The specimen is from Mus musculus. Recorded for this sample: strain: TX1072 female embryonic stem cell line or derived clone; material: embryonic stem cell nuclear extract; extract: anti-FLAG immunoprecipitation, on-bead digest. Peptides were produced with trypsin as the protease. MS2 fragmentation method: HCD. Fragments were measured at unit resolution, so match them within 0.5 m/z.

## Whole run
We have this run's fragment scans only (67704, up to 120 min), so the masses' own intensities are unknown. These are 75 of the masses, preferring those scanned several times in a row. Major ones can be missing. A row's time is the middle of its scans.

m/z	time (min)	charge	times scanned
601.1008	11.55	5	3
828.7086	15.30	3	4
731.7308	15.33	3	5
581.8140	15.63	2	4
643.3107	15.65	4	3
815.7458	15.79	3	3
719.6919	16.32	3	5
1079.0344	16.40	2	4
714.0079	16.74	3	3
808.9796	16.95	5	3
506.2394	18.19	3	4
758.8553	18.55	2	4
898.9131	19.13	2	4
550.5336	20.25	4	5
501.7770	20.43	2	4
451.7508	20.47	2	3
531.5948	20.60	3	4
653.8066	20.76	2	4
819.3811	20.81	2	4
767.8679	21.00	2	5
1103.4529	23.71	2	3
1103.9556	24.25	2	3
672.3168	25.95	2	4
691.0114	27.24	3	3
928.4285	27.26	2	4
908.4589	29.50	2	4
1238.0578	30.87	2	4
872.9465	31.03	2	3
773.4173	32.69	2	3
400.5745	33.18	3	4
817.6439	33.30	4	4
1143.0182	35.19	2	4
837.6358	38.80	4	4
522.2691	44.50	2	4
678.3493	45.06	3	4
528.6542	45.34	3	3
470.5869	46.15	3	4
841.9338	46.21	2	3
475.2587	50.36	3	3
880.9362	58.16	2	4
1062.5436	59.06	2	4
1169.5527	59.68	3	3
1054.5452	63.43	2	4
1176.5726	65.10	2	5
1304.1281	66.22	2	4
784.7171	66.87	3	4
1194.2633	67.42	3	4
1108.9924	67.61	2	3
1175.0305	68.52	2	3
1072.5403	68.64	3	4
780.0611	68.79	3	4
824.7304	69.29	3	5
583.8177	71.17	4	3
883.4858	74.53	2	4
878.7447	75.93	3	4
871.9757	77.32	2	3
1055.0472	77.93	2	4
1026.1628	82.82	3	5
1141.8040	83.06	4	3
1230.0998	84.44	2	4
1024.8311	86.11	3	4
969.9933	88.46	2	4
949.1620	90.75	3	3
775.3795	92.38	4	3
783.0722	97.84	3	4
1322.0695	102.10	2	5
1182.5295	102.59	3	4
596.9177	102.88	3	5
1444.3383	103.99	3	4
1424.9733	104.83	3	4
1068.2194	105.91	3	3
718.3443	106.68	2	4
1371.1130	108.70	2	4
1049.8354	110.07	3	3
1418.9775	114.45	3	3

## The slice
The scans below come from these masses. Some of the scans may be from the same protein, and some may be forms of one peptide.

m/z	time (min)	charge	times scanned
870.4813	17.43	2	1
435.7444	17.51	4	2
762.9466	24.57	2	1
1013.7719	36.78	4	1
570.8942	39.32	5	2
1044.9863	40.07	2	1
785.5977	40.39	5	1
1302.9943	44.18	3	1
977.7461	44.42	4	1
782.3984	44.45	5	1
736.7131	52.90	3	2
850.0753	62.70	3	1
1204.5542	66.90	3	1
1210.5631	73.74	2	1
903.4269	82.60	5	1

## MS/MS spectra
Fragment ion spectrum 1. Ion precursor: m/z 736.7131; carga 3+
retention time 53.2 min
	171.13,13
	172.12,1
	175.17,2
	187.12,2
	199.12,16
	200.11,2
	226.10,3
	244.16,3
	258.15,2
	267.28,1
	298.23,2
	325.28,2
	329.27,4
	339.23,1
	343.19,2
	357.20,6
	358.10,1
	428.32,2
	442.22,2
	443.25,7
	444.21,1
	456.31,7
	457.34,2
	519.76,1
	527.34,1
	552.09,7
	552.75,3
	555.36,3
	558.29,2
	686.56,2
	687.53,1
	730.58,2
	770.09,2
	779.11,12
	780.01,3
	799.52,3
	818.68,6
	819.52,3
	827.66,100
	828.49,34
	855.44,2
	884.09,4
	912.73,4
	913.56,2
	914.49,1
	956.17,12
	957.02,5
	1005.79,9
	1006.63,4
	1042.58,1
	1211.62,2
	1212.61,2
Identified fragments: 171.13 (a2); 175.17 (y1); 199.12 (b2); 298.23 (b3); 442.22 (b5); 443.25 (y3); 444.21 (y3 iso1); 555.36 (b6); 558.29 (y4); 730.58 (y12²⁺); 779.11 (y13²⁺); 799.52 (y6); 827.66 (y14²⁺); 912.73 (y16²⁺); 956.17 (y17²⁺); 1005.79 (y18²⁺); 1211.62 (y9-NH3); 1212.61 (y9-NH3 iso1)
Top candidate: VVVSGLPPSGSWQDLKDHMR
ID confidence: 0.99
Competing matches: nothing close
Source protein: Serine/arginine-rich splicing factor 1 (Srsf1, Q6PDM2)

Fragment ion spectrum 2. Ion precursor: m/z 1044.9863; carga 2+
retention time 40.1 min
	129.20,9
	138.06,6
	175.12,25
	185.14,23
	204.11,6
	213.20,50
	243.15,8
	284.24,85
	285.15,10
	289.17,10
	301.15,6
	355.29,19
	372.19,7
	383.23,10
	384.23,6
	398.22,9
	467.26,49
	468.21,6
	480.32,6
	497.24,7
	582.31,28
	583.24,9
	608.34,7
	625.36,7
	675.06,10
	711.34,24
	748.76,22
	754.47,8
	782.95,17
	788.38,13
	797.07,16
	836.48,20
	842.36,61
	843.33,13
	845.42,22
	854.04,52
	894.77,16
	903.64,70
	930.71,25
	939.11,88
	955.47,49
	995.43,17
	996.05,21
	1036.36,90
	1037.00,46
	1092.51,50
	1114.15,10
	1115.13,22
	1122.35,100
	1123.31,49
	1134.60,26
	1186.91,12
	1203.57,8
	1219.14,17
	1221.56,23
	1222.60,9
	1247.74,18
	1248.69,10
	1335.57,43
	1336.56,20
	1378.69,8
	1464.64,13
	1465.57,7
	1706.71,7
Identified fragments: 175.12 (y1); 185.14 (a2); 213.20 (b2); 284.24 (b3); 355.29 (a4); 383.23 (b4); 467.26 (y3); 468.21 (y3 iso1); 480.32 (b5-NH3); 497.24 (b5); 582.31 (y4); 583.24 (y4 iso1); 608.34 (b6-NH3); 625.36 (b6); 711.34 (y5); 754.47 (b7); 797.07 (y12²⁺); 842.36 (y6); 843.33 (y6 iso1); 854.04 (y13²⁺); 903.64 (y14²⁺); 939.11 (y15²⁺); 955.47 (y7); 995.43 (y16²⁺); 1036.36 (precursor-H2O²⁺); 1092.51 (y8); 1134.60 (b10); 1203.57 (y9-H2O); 1221.56 (y9); 1222.60 (y9 iso1); 1247.74 (b11); 1248.69 (b11 iso1); 1335.57 (y10); 1336.56 (y10 iso1); 1378.69 (b12); 1464.64 (y11); 1465.57 (y11 iso1); 1706.71 (y13)
Top candidate: VLAVNQENEHLMEDYER
ID confidence: 0.99
Competing matches: nothing close
Source protein: Alpha-actinin-4 (Actn4, P57780)

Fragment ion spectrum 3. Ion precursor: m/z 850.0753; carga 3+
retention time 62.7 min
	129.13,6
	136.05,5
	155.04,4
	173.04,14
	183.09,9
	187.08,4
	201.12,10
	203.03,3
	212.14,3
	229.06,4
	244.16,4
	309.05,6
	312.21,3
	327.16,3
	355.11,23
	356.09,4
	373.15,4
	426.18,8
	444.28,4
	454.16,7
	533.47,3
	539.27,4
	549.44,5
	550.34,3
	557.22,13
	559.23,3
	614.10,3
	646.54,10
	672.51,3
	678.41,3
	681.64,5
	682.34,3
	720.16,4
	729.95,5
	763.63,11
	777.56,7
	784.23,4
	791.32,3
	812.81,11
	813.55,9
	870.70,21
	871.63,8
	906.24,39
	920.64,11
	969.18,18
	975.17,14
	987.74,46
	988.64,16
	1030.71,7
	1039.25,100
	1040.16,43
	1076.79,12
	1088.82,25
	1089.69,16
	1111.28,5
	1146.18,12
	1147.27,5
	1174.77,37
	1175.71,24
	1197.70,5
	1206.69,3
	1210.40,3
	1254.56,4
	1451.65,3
Identified fragments: 129.13 (y1-H2O); 136.05 (imm(Y)); 173.04 (a2); 183.09 (b2-H2O); 201.12 (b2); 355.11 (b4-H2O); 356.09 (b4-H2O iso1); 373.15 (b4); 454.16 (b5-H2O); 549.44 (y4); 557.22 (b6-H2O); 678.41 (y5); 763.63 (y13²⁺); 777.56 (y6); 791.32 (b8-H2O); 812.81 (y14²⁺); 870.70 (y15²⁺); 906.24 (y16²⁺); 987.74 (y17²⁺); 1039.25 (y18²⁺); 1088.82 (y19²⁺); 1146.18 (y20²⁺); 1174.77 (y21²⁺); 1206.69 (y11); 1210.40 (y22²⁺)
Top candidate: EAGDVCYADVYRDGTGVVEFVRK
ID confidence: 0.99
Competing matches: nothing close
Source protein: Serine/arginine-rich splicing factor 1 (Srsf1, Q6PDM2)

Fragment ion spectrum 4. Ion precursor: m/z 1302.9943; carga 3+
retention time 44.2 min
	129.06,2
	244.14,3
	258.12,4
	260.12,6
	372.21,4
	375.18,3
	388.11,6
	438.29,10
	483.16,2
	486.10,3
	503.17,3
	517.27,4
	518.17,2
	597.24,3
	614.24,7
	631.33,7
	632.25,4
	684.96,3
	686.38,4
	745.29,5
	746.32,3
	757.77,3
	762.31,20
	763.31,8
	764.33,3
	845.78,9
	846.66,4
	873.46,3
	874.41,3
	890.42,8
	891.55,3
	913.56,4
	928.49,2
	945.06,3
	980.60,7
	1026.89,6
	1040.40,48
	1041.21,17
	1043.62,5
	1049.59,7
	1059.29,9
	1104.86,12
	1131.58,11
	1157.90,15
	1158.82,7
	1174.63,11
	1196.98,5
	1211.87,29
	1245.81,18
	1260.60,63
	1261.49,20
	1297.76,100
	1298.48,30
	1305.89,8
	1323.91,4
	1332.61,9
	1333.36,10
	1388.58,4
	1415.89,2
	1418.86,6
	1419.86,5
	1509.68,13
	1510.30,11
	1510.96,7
Identified fragments: 129.06 (y1-H2O); 244.14 (y2); 260.12 (b2); 388.11 (b3); 438.29 (y4); 517.27 (b4); 614.24 (b5-NH3); 631.33 (b5); 632.25 (b5 iso1); 745.29 (b6-NH3); 746.32 (b6-NH3 iso1); 762.31 (b6); 763.31 (b6 iso1); 845.78 (y15²⁺ or y22³⁺); 873.46 (b7-NH3); 890.42 (b7); 891.55 (b7 iso1); 913.56 (y8); 1040.40 (y18²⁺); 1104.86 (y19²⁺); 1211.87 (y21²⁺); 1332.61 (y23²⁺); 1418.86 (y13); 1419.86 (y13 iso1); 1509.68 (y26²⁺)
Top candidate: MQQENMKPQEQLTLEPYERDHAVVVGVYRPPPK
ID confidence: 0.99
Competing matches: nothing close
Source protein: rRNA 2'-O-methyltransferase fibrillarin (Fbl, P35550)

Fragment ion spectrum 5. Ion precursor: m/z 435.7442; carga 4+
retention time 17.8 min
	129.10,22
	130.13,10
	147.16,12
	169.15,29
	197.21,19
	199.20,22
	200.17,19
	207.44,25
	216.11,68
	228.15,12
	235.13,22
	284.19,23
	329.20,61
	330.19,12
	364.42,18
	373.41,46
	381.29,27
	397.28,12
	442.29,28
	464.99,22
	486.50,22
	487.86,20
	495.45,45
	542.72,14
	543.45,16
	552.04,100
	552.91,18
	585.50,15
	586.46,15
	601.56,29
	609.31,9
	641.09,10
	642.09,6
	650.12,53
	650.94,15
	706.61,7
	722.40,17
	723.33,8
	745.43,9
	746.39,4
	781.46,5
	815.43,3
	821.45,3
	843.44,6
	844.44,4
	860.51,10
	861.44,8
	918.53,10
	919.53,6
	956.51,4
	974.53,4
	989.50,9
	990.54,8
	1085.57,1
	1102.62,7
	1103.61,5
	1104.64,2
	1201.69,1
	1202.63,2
Identified fragments: 129.10 (y1-H2O); 147.16 (y1); 216.11 (b2); 284.19 (y2); 329.20 (b3); 373.41 (y6²⁺); 381.29 (y3); 442.29 (b4); 486.50 (y8-H2O²⁺ or b13³⁺); 495.45 (y8²⁺); 552.04 (y9²⁺); 601.56 (y10²⁺); 641.09 (y11-H2O²⁺); 650.12 (y11²⁺); 706.61 (y12²⁺); 745.43 (y6); 746.39 (y6 iso1); 843.44 (y7-NH3); 844.44 (y7-NH3 iso1); 860.51 (y7); 989.50 (y8); 1102.62 (y9); 1103.61 (y9 iso1); 1201.69 (y10)
Top candidate: TNIIPVIEDARHPHK
ID confidence: 0.99
Competing matches: nothing close
Source protein: rRNA 2'-O-methyltransferase fibrillarin (Fbl, P35550)

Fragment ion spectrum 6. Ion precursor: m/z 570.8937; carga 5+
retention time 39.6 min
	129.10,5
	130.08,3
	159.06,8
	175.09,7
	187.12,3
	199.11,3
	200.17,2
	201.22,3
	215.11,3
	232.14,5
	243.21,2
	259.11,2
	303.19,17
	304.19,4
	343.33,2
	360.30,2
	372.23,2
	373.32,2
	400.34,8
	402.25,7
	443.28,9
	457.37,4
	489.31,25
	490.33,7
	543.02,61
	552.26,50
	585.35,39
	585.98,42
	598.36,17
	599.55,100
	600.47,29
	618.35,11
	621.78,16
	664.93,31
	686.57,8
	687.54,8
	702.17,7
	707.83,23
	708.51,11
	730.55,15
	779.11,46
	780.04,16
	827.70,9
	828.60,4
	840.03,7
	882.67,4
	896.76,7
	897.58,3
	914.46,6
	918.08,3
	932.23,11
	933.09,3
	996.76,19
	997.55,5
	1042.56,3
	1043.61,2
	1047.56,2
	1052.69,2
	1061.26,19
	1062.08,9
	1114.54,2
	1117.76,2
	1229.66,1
Against scan 1, the neutral mass is about 642.31 Da heavier. Recurring here: scan 1's y1, y3, y12²⁺, y13²⁺ and y14²⁺.
Identified fragments: 129.10 (a1); 159.06 (imm(W)); 175.09 (y1); 187.12 (b3²⁺); 400.34 (y6²⁺); 443.28 (y3); 543.02 (b10²⁺); 552.26 (y14³⁺); 599.55 (b11²⁺); 664.93 (y18-H2O³⁺); 686.57 (y5); 730.55 (y12²⁺); 779.11 (y13²⁺); 827.70 (y14²⁺); 914.46 (y7); 996.76 (y18-H2O²⁺); 1042.56 (y8)
Top candidate: RSENRVVVSGLPPSGSWQDLKDHMR
ID confidence: 0.99
Competing matches: nothing close
Source protein: Serine/arginine-rich splicing factor 1 (Srsf1, Q6PDM2)

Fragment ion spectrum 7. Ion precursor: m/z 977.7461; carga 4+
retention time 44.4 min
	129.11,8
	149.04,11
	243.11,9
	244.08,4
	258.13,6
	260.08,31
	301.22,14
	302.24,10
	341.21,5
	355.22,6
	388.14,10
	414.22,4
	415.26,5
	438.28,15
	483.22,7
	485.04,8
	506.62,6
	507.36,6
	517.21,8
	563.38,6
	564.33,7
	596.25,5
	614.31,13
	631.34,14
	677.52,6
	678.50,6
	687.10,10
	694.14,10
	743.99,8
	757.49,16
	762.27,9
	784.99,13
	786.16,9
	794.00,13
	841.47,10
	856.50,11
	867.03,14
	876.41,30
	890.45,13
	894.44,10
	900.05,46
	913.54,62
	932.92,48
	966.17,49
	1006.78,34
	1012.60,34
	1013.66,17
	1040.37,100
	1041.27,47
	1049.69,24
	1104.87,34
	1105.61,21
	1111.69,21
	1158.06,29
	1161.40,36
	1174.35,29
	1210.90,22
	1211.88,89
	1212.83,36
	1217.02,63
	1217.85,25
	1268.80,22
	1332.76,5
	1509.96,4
Identified fragments: 129.11 (y1-H2O); 243.11 (b2-NH3); 260.08 (b2); 341.21 (y3); 388.14 (b3); 438.28 (y4); 517.21 (b4); 631.34 (b5); 687.10 (b11²⁺); 757.49 (y6); 762.27 (b6); 794.00 (b13²⁺); 856.50 (y7); 876.41 (b21³⁺); 890.45 (b7); 900.05 (b22³⁺); 913.54 (y8); 932.92 (b23³⁺); 966.17 (b24³⁺); 1006.78 (y26³⁺); 1012.60 (y9); 1013.66 (y9 iso1); 1040.37 (y18²⁺); 1104.87 (y19²⁺); 1105.61 (b28³⁺); 1111.69 (y10); 1161.40 (y20²⁺); 1174.35 (y30³⁺); 1210.90 (y11 or y31-H2O³⁺); 1211.88 (y21²⁺); 1217.02 (y31³⁺)
Top candidate: MQQENMKPQEQLTLEPYERDHAVVVGVYRPPPK selected as M+1
ID confidence: 0.65
Competing matches: MQQENMKPQEQLTLEPYER(cit)DHAVVVGVYRPPPK (0.20)
Source protein: rRNA 2'-O-methyltransferase fibrillarin (Fbl, P35550)

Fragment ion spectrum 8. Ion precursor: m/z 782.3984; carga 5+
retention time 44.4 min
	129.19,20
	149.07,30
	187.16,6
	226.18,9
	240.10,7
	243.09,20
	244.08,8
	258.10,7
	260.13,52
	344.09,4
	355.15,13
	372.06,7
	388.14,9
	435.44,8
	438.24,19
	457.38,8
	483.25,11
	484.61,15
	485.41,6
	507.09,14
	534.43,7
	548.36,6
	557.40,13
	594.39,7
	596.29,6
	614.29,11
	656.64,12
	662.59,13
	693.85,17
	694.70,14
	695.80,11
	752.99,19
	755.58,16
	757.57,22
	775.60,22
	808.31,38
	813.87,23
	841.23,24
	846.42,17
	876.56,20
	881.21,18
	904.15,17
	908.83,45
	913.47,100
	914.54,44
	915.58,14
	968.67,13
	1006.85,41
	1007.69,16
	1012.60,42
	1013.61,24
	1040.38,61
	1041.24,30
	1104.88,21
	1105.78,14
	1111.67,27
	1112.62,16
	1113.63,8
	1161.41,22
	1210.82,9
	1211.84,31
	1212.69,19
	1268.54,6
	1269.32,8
Identified fragments: 129.19 (y1-H2O); 226.18 (y2-H2O); 243.09 (b2-NH3); 260.13 (b2); 388.14 (b3); 438.24 (y4); 457.38 (y8²⁺); 507.09 (y9²⁺); 594.39 (y5); 693.85 (y18³⁺); 757.57 (y6); 808.31 (y21³⁺); 913.47 (y8); 914.54 (y8 iso1); 1006.85 (y26³⁺); 1012.60 (y9); 1013.61 (y9 iso1); 1040.38 (y18²⁺); 1104.88 (y19²⁺); 1111.67 (y10); 1112.62 (y10 iso1); 1161.41 (y20²⁺); 1210.82 (y11); 1211.84 (y21²⁺); 1268.54 (y22²⁺)
Top candidate: MQQENMKPQEQLTLEPYERDHAVVVGVYRPPPK selected as M+1
ID confidence: 0.80
Competing matches: nothing close
Source protein: rRNA 2'-O-methyltransferase fibrillarin (Fbl, P35550), if the peptide is right

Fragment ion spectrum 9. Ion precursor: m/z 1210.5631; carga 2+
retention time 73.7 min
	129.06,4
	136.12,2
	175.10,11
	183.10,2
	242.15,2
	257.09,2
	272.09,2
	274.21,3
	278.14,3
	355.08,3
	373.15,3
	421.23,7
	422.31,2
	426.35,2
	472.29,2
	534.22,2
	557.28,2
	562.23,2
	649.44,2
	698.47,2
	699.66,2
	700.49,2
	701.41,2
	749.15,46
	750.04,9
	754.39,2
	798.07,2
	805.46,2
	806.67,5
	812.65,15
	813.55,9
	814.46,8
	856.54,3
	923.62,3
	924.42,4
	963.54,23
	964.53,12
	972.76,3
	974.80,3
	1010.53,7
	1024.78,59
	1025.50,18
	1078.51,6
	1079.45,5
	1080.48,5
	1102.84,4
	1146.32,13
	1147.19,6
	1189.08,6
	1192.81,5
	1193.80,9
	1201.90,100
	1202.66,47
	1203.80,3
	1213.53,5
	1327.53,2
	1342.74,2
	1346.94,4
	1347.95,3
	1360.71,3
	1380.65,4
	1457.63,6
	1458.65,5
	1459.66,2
Relative to scan 3, this peptide measures about 128.09 Da lighter. Shared peaks include scan 3's b4. Moved by the same mass, divided by the ion's charge: that scan's y4 to 421.23 (y3 here), y6 to 649.44 (y5 here), y11 to 1078.51 (y10 here), y14²⁺ to 749.15 (y13²⁺ here), y17²⁺ to 923.62 (y16²⁺ here).
Identified fragments: 136.12 (imm(Y)); 175.10 (y1); 183.10 (b2-H2O); 257.09 (y2-NH3); 274.21 (y2); 355.08 (b4-H2O); 373.15 (b4); 421.23 (y3); 422.31 (y3 iso1); 472.29 (b5); 557.28 (b6-H2O); 649.44 (y5); 749.15 (y13²⁺); 805.46 (y7); 923.62 (y16²⁺); 924.42 (b9); 963.54 (y9); 964.53 (y9 iso1); 1024.78 (y18²⁺); 1078.51 (y10); 1079.45 (y10 iso1); 1146.32 (y21²⁺); 1201.90 (precursor-H2O²⁺); 1380.65 (y12-NH3); 1457.63 (b13); 1458.65 (b13 iso1)
Top candidate: EAGDVCYADVYRDGTGVVEFVR
ID confidence: 0.99
Competing matches: nothing close
Source protein: Serine/arginine-rich splicing factor 1 (Srsf1, Q6PDM2)

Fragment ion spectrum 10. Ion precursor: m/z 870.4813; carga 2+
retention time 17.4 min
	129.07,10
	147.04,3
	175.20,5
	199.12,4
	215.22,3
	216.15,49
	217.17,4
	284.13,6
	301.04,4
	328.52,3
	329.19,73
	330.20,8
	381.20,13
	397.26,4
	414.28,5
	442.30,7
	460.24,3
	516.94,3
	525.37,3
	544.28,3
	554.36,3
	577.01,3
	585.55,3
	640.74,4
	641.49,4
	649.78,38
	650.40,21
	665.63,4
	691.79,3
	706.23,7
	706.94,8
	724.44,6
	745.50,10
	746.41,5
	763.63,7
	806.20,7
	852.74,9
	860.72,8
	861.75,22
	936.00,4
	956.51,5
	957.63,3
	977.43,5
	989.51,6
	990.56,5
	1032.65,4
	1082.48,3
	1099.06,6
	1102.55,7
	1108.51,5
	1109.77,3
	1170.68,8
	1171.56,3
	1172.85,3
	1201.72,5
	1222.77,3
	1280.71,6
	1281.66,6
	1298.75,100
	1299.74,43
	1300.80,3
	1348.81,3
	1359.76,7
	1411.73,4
The same neutral mass as scan 5, in a different charge state and at about the same time. The peaks in common include scan 5's y1, y2, y3, y6, y8, y9, y10 and y11²⁺.
Identified fragments: 129.07 (y1-H2O); 147.04 (y1); 199.12 (b2-NH3); 216.15 (b2); 284.13 (y2); 329.19 (b3); 381.20 (y3); 414.28 (a4); 442.30 (b4); 649.78 (y11²⁺); 745.50 (y6); 746.41 (y6 iso1); 861.75 (precursor-H2O²⁺); 989.51 (y8); 1102.55 (y9); 1201.72 (y10); 1222.77 (b11); 1280.71 (y11-H2O); 1298.75 (y11); 1299.74 (y11 iso1); 1359.76 (b12); 1411.73 (y12)
Top candidate: TNIIPVIEDARHPHK
ID confidence: 0.99
Competing matches: nothing close
Source protein: rRNA 2'-O-methyltransferase fibrillarin (Fbl, P35550)

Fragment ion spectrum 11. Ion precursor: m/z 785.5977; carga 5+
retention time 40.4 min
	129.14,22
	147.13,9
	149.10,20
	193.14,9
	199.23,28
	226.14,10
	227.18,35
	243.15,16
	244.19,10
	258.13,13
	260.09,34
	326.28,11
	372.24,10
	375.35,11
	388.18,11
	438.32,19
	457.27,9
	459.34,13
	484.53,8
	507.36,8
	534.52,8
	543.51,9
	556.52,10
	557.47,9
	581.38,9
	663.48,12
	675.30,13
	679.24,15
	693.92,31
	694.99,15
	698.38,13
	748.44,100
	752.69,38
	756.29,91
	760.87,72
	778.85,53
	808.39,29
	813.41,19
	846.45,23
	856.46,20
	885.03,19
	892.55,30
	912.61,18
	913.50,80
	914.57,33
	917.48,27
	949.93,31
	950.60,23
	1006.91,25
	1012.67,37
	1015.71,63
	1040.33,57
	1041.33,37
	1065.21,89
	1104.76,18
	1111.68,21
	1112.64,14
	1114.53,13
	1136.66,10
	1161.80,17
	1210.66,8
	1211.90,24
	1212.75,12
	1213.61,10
Identified fragments: 129.14 (y1-H2O); 147.13 (y1); 226.14 (y2-H2O); 243.15 (b2-NH3); 260.09 (b2); 388.18 (b3); 438.32 (y4); 457.27 (y8²⁺); 556.52 (y10²⁺); 693.92 (y18³⁺); 808.39 (y21³⁺); 856.46 (y7); 913.50 (y8); 914.57 (y8 iso1); 1012.67 (y9); 1040.33 (y18²⁺); 1104.76 (y19²⁺); 1111.68 (y10); 1112.64 (y10 iso1); 1114.53 (b9-NH3); 1210.66 (y11); 1211.90 (y21²⁺)
Top candidate: MQQENM(ox)KPQEQLTLEPYERDHAVVVGVYRPPPK selected as M+1
ID confidence: 0.85
Competing matches: nothing close
Source protein: rRNA 2'-O-methyltransferase fibrillarin (Fbl, P35550)

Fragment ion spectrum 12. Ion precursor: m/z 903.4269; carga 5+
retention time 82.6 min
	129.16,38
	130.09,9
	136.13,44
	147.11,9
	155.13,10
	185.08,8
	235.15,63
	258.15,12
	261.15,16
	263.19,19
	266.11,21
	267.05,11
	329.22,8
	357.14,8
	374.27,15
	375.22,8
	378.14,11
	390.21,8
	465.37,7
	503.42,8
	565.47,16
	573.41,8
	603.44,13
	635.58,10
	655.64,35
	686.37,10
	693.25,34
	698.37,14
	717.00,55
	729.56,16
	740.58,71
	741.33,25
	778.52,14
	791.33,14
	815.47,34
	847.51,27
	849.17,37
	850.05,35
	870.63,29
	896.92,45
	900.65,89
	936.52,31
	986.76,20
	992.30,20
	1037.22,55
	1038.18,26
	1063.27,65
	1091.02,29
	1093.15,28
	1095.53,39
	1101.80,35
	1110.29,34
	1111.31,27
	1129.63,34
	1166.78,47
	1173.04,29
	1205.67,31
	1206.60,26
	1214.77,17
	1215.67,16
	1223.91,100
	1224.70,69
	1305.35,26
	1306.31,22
Identified fragments: -
Top candidate: unassigned

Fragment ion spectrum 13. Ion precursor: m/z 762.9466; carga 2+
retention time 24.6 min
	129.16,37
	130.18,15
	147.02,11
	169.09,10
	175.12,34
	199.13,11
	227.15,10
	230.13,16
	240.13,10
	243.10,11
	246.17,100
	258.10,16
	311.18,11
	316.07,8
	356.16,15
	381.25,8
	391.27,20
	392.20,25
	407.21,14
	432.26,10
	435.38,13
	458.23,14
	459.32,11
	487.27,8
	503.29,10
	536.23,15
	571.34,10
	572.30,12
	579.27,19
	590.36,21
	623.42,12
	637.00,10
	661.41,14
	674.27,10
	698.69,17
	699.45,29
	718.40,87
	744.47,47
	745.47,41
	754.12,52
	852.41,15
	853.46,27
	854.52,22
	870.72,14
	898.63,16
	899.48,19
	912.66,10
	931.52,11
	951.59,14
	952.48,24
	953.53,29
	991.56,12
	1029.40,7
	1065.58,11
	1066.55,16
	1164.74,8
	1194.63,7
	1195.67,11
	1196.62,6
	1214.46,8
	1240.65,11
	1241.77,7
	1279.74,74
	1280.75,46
Identified fragments: 175.12 (y1); 246.17 (y2); 754.12 (precursor-H2O²⁺); 912.66 (y8); 1164.74 (b10); 1240.65 (y11); 1241.77 (y11 iso1); 1279.74 (b11); 1280.75 (b11 iso1)
Top candidate: KRTNIIPVIEDAR
ID confidence: 0.80
Competing matches: KRTNIIPVLEDAR (0.15)
I/L variants: identical fragment masses.
Source protein: rRNA 2'-O-methyltransferase fibrillarin (Fbl, P35550) (or a close relative)

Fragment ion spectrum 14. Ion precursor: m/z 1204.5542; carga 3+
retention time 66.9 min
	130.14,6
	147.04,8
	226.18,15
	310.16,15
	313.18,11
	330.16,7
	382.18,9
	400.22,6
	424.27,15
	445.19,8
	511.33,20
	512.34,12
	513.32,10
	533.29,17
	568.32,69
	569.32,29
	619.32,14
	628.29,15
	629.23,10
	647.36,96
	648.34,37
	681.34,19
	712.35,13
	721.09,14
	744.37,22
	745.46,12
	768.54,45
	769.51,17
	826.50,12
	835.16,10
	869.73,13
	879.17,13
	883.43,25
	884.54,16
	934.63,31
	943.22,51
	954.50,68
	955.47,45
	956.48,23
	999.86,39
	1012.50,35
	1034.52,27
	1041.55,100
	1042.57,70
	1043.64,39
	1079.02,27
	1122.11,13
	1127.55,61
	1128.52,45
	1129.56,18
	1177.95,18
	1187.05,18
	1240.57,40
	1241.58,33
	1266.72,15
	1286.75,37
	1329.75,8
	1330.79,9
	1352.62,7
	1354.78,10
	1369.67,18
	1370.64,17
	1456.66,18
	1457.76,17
Identified fragments: 130.14 (y1-NH3); 310.16 (y2); 424.27 (y3); 511.33 (y4); 533.29 (b5); 568.32 (y5); 569.32 (y5 iso1); 619.32 (a6); 647.36 (b6); 648.34 (b6 iso1); 681.34 (y6); 721.09 (b14²⁺); 744.37 (b7); 745.46 (b7 iso1); 768.54 (y7); 769.51 (y7 iso1); 835.16 (b16²⁺); 883.43 (y8); 884.54 (y8 iso1); 943.22 (b18²⁺); 954.50 (b9); 955.47 (b9 iso1); 999.86 (b19²⁺); 1012.50 (y9); 1041.55 (b10); 1042.57 (b10 iso1); 1122.11 (b22²⁺); 1127.55 (y10); 1128.52 (y10 iso1); 1240.57 (y11); 1241.58 (y11 iso1); 1266.72 (b12); 1329.75 (y25²⁺); 1352.62 (y12-NH3); 1369.67 (y12); 1370.64 (y12 iso1); 1456.66 (y13); 1457.76 (y13 iso1)
Top candidate: SSSDRNPPLSPQSSIDSELSASELDEDSIGSNYK
ID confidence: 0.99
Competing matches: nothing close
Source protein: SLAIN motif-containing protein 2 (Slain2, Q8CI08)

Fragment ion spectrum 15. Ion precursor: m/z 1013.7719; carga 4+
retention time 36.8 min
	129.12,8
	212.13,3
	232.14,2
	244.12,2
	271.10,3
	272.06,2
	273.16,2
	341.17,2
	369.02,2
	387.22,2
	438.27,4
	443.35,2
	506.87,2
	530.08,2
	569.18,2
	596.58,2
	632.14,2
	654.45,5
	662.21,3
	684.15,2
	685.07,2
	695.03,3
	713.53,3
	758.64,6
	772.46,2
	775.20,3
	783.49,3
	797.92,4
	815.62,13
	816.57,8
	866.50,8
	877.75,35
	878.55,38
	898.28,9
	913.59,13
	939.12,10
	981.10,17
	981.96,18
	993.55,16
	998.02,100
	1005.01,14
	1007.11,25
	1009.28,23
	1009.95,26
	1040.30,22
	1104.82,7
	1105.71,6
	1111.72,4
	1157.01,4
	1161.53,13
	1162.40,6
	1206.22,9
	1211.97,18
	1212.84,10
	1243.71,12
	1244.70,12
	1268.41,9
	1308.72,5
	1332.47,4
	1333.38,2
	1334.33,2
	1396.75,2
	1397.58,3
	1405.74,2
Identified fragments: 129.12 (y1-H2O); 244.12 (y2); 341.17 (y3); 438.27 (y4); 506.87 (y9²⁺); 695.03 (b11²⁺); 775.20 (b6); 815.62 (b13²⁺); 878.55 (b21³⁺); 913.59 (y8); 981.10 (b24³⁺); 1009.28 (precursor-H2O⁴⁺); 1040.30 (y18²⁺); 1104.82 (y19²⁺); 1111.72 (y10); 1161.53 (y20²⁺); 1211.97 (y21²⁺); 1268.41 (y22²⁺); 1332.47 (y23²⁺)
Top candidate: KM(ox)QQENMKPQEQLTLEPYERDHAVVVGVYRPPPK selected as M+1
ID confidence: 0.75
Competing matches: KMQQENM(ox)KPQEQLTLEPYERDHAVVVGVYRPPPK selected as M+1 (0.10)
The site of the modification is ambiguous.
Source protein: rRNA 2'-O-methyltransferase fibrillarin (Fbl, P35550)

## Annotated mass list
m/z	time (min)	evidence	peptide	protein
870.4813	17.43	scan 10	TNIIPVIEDARHPHK	Fbl
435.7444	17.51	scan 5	TNIIPVIEDARHPHK	Fbl
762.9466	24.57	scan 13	KRTNIIPVIEDAR (I or L uncertain)	Fbl (or a close relative)
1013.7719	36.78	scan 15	KM(ox)QQENMKPQEQLTLEPYERDHAVVVGVYRPPPK selected as M+1 (site uncertain)	Fbl
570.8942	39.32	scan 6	RSENRVVVSGLPPSGSWQDLKDHMR	Srsf1
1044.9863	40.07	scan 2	VLAVNQENEHLMEDYER	Actn4
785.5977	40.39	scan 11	MQQENM(ox)KPQEQLTLEPYERDHAVVVGVYRPPPK selected as M+1	Fbl
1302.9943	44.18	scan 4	MQQENMKPQEQLTLEPYERDHAVVVGVYRPPPK	Fbl
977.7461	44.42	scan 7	MQQENMKPQEQLTLEPYERDHAVVVGVYRPPPK selected as M+1 (modification uncertain)	Fbl
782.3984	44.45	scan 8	MQQENMKPQEQLTLEPYERDHAVVVGVYRPPPK selected as M+1 (uncertain)	Fbl, if the peptide is right
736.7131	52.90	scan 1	VVVSGLPPSGSWQDLKDHMR	Srsf1
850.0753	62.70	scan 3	EAGDVCYADVYRDGTGVVEFVRK	Srsf1
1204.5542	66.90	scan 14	SSSDRNPPLSPQSSIDSELSASELDEDSIGSNYK	Slain2
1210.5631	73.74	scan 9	EAGDVCYADVYRDGTGVVEFVR	Srsf1
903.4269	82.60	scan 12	unassigned	-

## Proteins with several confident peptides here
- Scans 1, 3, 6 and 9: 4 peptides of Serine/arginine-rich splicing factor 1 (Srsf1, Q6PDM2). These scans cover residues 118-165 of its 248 residues.
- Scans 4, 5, 7, 10, 11, 13 and 15: 4 peptides of rRNA 2'-O-methyltransferase fibrillarin (Fbl, P35550). These scans cover residues 212-228 and 291-324 of its 327 residues. 1 of the peptides could also come from a close relative. Scan 8 may belong here too.